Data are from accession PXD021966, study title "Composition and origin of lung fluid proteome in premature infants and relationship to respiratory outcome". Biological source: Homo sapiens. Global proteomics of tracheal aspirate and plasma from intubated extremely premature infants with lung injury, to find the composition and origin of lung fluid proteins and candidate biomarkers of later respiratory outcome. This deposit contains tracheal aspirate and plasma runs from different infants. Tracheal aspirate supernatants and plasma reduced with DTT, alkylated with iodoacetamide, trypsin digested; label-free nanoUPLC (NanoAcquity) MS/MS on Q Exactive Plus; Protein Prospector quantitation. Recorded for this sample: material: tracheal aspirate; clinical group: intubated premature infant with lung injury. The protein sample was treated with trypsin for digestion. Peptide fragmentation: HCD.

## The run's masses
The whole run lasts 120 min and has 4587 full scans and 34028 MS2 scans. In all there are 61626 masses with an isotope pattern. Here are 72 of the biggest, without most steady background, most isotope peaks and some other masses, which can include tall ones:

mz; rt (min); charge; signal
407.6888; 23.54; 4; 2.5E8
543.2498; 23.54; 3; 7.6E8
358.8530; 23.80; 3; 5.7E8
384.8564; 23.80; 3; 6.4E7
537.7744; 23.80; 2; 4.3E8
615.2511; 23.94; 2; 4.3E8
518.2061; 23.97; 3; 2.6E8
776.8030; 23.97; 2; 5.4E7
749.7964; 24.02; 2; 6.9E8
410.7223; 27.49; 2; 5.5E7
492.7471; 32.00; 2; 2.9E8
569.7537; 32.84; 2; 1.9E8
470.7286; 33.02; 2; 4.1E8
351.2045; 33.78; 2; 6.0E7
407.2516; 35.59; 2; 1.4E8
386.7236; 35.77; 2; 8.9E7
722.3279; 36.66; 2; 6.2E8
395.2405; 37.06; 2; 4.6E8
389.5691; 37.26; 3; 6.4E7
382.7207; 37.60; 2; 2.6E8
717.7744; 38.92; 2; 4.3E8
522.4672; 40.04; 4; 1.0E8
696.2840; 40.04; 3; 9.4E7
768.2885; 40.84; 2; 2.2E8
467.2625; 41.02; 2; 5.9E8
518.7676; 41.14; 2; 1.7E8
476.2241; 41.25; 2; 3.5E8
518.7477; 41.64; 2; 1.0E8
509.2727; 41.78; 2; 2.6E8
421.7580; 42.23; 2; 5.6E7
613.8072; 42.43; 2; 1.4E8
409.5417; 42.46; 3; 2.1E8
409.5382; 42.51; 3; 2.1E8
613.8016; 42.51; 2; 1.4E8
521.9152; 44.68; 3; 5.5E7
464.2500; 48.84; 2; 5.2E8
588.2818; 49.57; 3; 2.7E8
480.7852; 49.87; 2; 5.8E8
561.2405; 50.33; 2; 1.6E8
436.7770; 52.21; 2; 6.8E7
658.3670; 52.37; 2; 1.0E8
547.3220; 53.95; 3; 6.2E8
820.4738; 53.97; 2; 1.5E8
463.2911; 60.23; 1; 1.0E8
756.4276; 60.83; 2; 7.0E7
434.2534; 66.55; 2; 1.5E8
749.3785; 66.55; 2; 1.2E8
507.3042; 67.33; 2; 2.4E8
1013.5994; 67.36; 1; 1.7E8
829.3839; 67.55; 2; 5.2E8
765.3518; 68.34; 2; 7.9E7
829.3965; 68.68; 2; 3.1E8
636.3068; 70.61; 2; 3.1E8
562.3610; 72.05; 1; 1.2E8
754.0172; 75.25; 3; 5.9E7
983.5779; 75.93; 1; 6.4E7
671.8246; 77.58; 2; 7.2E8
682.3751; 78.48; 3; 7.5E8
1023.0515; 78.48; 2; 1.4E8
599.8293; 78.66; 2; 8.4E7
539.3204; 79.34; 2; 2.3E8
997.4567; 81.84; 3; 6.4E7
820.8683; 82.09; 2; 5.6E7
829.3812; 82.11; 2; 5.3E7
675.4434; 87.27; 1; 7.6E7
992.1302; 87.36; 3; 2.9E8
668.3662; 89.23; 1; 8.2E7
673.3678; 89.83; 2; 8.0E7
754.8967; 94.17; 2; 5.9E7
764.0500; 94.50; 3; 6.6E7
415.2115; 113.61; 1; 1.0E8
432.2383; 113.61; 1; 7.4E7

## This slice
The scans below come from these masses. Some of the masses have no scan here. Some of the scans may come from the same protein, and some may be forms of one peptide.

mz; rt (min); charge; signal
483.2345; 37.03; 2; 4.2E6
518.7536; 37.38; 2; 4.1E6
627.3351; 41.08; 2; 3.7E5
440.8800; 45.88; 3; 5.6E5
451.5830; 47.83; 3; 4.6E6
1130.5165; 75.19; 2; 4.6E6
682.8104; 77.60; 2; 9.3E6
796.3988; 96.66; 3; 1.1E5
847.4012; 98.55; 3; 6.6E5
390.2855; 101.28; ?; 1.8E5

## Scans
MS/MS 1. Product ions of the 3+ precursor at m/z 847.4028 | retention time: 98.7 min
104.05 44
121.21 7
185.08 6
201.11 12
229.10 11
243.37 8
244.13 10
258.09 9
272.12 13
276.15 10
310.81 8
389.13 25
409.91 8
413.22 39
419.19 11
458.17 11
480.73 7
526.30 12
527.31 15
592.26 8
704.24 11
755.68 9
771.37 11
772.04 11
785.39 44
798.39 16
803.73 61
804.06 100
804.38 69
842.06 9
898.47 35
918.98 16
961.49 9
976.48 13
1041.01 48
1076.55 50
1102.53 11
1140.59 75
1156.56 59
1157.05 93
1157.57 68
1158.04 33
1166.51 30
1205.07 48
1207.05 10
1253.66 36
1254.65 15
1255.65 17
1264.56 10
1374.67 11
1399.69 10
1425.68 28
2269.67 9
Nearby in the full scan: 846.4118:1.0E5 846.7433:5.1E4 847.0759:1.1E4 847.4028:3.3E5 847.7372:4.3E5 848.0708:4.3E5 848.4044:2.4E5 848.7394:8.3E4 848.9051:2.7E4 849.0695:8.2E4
Call: unassigned

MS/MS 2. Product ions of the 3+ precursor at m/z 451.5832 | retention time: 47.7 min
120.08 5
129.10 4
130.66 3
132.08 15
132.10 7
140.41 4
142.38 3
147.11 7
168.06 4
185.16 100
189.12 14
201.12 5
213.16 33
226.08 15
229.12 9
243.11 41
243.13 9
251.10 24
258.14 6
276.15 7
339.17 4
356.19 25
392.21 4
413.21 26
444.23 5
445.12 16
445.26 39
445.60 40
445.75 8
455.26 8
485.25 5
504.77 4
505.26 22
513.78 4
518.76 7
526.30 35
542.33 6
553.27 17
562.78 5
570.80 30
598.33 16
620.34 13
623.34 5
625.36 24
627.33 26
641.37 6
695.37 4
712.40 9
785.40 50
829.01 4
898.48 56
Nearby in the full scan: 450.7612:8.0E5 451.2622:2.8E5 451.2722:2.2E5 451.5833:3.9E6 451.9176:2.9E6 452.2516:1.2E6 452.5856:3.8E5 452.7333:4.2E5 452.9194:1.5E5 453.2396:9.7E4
Call: VLNQLC[Carbamidomethyl]VLHEK (prob. 99%)
Fragment matches: 185.16 -> a2, 898.48 -> y7, 785.40 -> y6, 243.11 -> internal-NQ, 526.30 -> y4, 213.16 -> b2, 570.80 -> y9++, 413.21 -> y3, 627.33 -> y10++, 356.19 -> internal-LNQ, 625.36 -> y5, 505.26 -> y8-NH3++, 455.26 -> b4, 147.11 -> y1, 276.15 -> y2, 258.14 -> y2-H2O, 513.78 -> y8++, 129.10 -> y1-H2O, 504.77 -> y8-H2O++

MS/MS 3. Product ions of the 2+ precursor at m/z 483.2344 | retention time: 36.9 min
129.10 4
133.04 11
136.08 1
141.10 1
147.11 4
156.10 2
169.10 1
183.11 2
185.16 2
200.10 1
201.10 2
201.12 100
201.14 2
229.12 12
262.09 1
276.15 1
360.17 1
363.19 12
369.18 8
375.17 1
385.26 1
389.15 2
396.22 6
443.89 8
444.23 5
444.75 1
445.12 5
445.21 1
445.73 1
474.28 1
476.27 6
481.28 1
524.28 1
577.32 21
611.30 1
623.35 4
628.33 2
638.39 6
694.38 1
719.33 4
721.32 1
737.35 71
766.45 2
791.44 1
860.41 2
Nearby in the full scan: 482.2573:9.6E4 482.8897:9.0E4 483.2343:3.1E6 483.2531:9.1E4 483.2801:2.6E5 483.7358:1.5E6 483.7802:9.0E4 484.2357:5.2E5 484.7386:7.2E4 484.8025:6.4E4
Call: DIC[Carbamidomethyl]TLSEK (prob. 99%)
Fragment matches: 201.12 -> a2, 737.35 -> y6, 577.32 -> y5, 363.19 -> y3, 229.12 -> b2, 133.04 -> imm(C(cam)), 369.18 -> y6++, 476.27 -> y4, 147.11 -> y1, 719.33 -> y6-H2O, 129.10 -> y1-H2O, 389.15 -> b3, 262.09 -> internal-C[Carbamidomethyl]T, 276.15 -> y2, 360.17 -> y6-H2O++, 375.17 -> internal-IC[Carbamidomethyl]T

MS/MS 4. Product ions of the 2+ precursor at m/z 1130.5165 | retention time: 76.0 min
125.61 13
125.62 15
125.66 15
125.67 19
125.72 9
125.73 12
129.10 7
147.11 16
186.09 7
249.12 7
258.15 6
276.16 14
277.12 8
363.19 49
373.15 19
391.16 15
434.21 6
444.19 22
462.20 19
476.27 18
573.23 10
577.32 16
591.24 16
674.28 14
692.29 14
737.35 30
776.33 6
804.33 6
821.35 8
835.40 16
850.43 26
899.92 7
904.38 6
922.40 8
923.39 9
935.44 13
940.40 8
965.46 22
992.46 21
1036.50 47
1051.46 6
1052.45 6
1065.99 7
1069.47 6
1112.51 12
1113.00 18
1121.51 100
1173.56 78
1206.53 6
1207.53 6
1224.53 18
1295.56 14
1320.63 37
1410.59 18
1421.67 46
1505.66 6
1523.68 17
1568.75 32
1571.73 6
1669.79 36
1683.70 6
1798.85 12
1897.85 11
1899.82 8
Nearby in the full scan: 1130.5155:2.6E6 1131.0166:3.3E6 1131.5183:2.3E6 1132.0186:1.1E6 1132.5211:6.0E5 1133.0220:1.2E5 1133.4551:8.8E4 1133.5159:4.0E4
Compared with scan 3, this peptide measures about 1294.56 Da heavier. Shared peaks include scan 3's y1, y2, y3, y4, y5 and y6. Shifted by that mass: scan 3's b2 to 1523.68 (b13 here), b3 to 1683.70 (b14 here).
Call: EFNAETFTFHADIC[Carbamidomethyl]TLSEK (prob. 99%)
Fragment matches: 1121.51 -> parent-H2O++, 1173.56 -> y10, 363.19 -> y3, 1036.50 -> y9, 1421.67 -> y12, 1320.63 -> y11, 1669.79 -> y14, 1568.75 -> y13, 737.35 -> y6, 850.43 -> y7, 444.19 -> b4-H2O, 965.46 -> y8, 992.46 -> y17++, 373.15 -> b3-H2O, 462.20 -> b4, 476.27 -> y4, 1410.59 -> b12, 1224.53 -> b10, 1523.68 -> b13, 835.40 -> y14++, 577.32 -> y5, 147.11 -> y1, 591.24 -> b5, 391.16 -> b3, 674.28 -> b6-H2O, 276.16 -> y2, 1295.56 -> b11, 692.29 -> b6, 935.44 -> y16++, 1798.85 -> y15, 1897.85 -> b16, 573.23 -> b5-H2O, 277.12 -> b2, 940.40 -> b8, 821.35 -> b7-H2O, 922.40 -> b8-H2O, 129.10 -> y1-H2O, 249.12 -> a2, 1065.99 -> y18++, 899.92 -> y15++, 186.09 -> internal-NA, 1207.53 -> b10-H2O iso1, 1206.53 -> b10-H2O, 1683.70 -> b14, 258.15 -> y2-H2O, 1505.66 -> b13-H2O, 1069.47 -> b9-H2O, 434.21 -> a4

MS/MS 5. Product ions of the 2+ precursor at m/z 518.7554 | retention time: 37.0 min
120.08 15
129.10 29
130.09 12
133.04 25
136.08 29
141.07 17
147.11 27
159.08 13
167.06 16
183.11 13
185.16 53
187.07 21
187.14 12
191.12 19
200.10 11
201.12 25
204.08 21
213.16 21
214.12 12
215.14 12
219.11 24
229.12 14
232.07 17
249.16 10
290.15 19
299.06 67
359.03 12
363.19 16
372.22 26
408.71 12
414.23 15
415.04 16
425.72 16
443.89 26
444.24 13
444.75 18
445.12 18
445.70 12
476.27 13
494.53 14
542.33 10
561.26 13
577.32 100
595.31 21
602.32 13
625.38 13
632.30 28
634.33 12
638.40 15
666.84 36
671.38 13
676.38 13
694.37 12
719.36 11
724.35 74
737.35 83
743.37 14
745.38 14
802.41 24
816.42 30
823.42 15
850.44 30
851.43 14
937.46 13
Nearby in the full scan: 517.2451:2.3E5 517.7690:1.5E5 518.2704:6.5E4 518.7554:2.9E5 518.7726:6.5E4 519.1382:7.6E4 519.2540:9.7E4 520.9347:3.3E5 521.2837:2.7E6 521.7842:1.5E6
Relative to scan 3, the neutral mass is about 71.04 Da heavier. The peaks in common include that scan's y1, y3, y4, y5 and y6.
Call: ADIC[Carbamidomethyl]TLSEK (prob. 99%)
Fragment matches: 577.32 -> y5, 737.35 -> y6, 850.44 -> y7, 129.10 -> y1-H2O, 147.11 -> y1, 133.04 -> imm(C(cam)), 187.07 -> b2, 363.19 -> y3, 425.72 -> y7++, 476.27 -> y4, 159.08 -> a2, 130.09 -> y1-NH3

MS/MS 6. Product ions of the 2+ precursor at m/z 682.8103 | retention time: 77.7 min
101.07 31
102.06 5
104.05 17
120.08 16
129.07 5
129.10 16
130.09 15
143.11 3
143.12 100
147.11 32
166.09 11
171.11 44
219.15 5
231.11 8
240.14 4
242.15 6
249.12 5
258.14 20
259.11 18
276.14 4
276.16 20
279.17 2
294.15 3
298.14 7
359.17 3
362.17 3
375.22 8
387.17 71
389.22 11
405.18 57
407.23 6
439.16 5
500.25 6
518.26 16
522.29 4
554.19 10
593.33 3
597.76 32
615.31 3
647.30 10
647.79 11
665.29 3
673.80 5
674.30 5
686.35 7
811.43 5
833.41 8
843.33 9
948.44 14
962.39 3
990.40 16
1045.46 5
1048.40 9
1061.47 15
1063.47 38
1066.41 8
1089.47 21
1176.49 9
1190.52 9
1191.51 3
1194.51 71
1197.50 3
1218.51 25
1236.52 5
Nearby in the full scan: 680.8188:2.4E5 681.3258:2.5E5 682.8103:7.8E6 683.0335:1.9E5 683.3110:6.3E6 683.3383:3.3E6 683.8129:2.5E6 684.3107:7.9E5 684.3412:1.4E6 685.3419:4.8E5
Call: AVMDDFAAFVEK with a sodium ion in place of a proton (+21.982 Da) (unlocalised) (prob. 90%)
Fragment matches: 143.12 -> a2, 1194.51 -> y10, 405.18 -> internal-DFAA, 171.11 -> b2, 1063.47 -> y9, 147.11 -> y1, 597.76 -> y10++, 1218.51 -> b11, 1089.47 -> b10, 258.14 -> y2-H2O, 276.16 -> y2, 104.05 -> imm(M), 990.40 -> b9, 129.10 -> y1-H2O, 120.08 -> imm(F), 130.09 -> y1-NH3, 1061.47 -> a10, 647.79 -> y11++ iso1, 389.22 -> internal-AAFV, 554.19 -> b5, 647.30 -> y11++, 1176.49 -> y10-H2O, 843.33 -> b8, 1190.52 -> a11, 231.11 -> internal-VM, 375.22 -> y3, 1045.46 -> y9-H2O, 102.06 -> imm(E), 439.16 -> b4, 674.30 -> parent-NH3++, 673.80 -> parent-H2O++, 811.43 -> y7, 522.29 -> y4, 593.33 -> y5

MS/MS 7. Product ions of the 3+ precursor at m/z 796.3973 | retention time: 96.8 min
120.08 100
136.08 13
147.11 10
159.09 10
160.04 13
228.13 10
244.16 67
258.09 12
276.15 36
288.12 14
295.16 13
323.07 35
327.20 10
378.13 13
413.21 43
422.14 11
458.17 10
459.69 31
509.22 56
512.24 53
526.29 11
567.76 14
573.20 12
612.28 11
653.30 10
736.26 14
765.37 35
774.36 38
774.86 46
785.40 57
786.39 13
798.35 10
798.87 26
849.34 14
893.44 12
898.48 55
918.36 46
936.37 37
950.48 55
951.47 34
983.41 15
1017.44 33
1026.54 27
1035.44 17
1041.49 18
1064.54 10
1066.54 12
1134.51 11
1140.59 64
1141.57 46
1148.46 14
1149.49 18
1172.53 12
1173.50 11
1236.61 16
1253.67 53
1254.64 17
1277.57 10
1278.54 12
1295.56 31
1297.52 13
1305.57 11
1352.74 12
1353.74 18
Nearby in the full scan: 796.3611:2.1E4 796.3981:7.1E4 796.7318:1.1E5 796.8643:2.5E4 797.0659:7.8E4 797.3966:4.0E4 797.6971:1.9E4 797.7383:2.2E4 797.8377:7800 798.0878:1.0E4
Against scan 2, the neutral mass is about 1034.44 Da heavier. Shared peaks include scan 2's y1, y2, y3, y4, y6 and y7.
Call: PC[Carbamidomethyl]AEDYLSVVLNQLC[Carbamidomethyl]VLHEK (prob. 99%)
Fragment matches: 1140.59 -> y9, 785.40 -> y6, 898.48 -> y7, 1253.67 -> y10, 918.36 -> b8-H2O, 413.21 -> y3, 936.37 -> b8, 276.15 -> y2, 1017.44 -> b9-H2O, 1026.54 -> y8, 1353.74 -> y11 iso1, 1035.44 -> b9, 849.34 -> b7, 736.26 -> b6, 136.08 -> imm(Y), 1352.74 -> y11, 258.09 -> b2, 573.20 -> b5, 1134.51 -> b10, 526.29 -> y4, 458.17 -> b4, 327.20 -> internal-VLN, 147.11 -> y1

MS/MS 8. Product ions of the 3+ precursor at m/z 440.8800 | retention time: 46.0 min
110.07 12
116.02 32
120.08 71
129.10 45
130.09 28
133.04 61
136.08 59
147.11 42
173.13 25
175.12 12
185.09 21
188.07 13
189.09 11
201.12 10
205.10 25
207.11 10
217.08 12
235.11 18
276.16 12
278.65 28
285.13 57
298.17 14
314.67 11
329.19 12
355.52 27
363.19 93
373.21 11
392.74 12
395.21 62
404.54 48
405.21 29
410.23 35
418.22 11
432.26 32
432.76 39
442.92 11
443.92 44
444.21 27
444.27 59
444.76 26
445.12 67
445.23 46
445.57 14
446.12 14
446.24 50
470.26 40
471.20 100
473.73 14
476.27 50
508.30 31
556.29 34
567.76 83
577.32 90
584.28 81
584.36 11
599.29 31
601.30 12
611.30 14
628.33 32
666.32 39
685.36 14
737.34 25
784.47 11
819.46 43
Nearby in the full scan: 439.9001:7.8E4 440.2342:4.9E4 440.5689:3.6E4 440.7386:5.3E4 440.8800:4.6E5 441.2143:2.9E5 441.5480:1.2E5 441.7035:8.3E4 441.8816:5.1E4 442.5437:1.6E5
Relative to scan 5, the neutral mass is about 284.12 Da heavier. Shared peaks include scan 5's y1, y3, y4, y5 and y6. Moved by the same mass: that scan's b2 to 471.20 (b4 here).
Call: FHADIC[Carbamidomethyl]TLSEK (prob. 99%)
Fragment matches: 471.20 -> b4, 363.19 -> y3, 577.32 -> y5, 584.28 -> b5, 120.08 -> imm(F), 133.04 -> imm(C(cam)), 285.13 -> b2, 476.27 -> y4, 129.10 -> y1-H2O, 147.11 -> y1, 556.29 -> a5, 130.09 -> y1-NH3, 737.34 -> y6, 110.07 -> imm(H), 276.16 -> y2

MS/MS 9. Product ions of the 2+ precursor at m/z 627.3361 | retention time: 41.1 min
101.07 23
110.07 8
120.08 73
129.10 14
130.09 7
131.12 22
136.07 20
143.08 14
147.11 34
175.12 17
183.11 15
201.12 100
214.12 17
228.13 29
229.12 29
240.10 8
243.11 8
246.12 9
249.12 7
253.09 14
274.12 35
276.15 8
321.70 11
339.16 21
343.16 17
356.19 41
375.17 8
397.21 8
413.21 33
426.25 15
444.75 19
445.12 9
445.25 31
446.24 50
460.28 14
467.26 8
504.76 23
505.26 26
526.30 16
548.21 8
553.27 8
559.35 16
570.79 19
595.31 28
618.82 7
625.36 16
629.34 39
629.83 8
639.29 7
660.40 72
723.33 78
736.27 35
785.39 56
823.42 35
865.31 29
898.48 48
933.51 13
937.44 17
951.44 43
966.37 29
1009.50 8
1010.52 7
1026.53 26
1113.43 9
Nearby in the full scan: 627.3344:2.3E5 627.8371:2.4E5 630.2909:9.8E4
Against scan 2, this peptide measures about 99.07 Da lighter. Recurring here: that scan's y1, y2, y3, y4, y5, y6, y7 and y9++. Moved by the same mass: that scan's b4 to 356.19 (b3 here).
Call: LNQLC[Carbamidomethyl]VLHEK (prob. 99%)
Fragment matches: 785.39 -> y6, 898.48 -> y7, 356.19 -> b3, 147.11 -> y1, 413.21 -> y3, 228.13 -> b2, 505.26 -> y8-NH3++, 1026.53 -> y8, 101.07 -> imm(Q), 504.76 -> y8-H2O++, 339.16 -> b3-NH3, 570.79 -> y9++, 526.30 -> y4, 625.36 -> y5, 129.10 -> y1-H2O, 276.15 -> y2, 110.07 -> imm(H), 618.82 -> parent-NH3++, 130.09 -> y1-NH3

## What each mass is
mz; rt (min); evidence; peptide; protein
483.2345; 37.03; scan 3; DIC[Carbamidomethyl]TLSEK; ALB
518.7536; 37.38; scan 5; ADIC[Carbamidomethyl]TLSEK; ALB
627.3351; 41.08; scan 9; LNQLC[Carbamidomethyl]VLHEK; ALB
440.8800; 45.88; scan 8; FHADIC[Carbamidomethyl]TLSEK; ALB
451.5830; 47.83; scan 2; VLNQLC[Carbamidomethyl]VLHEK; ALB
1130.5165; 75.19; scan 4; EFNAETFTFHADIC[Carbamidomethyl]TLSEK; ALB
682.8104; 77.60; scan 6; AVMDDFAAFVEK + a sodium ion in place of a proton (+21.982 Da) (site open); ALB
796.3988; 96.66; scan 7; PC[Carbamidomethyl]AEDYLSVVLNQLC[Carbamidomethyl]VLHEK; ALB
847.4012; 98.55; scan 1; not assigned; -
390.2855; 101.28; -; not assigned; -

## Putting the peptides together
- Scans 2, 3, 4, 5, 6, 7, 8 and 9: 8 peptides of Albumin (ALB, P02768). These scans cover residues 471-490, 525-543 and 570-581 of its 609 residues.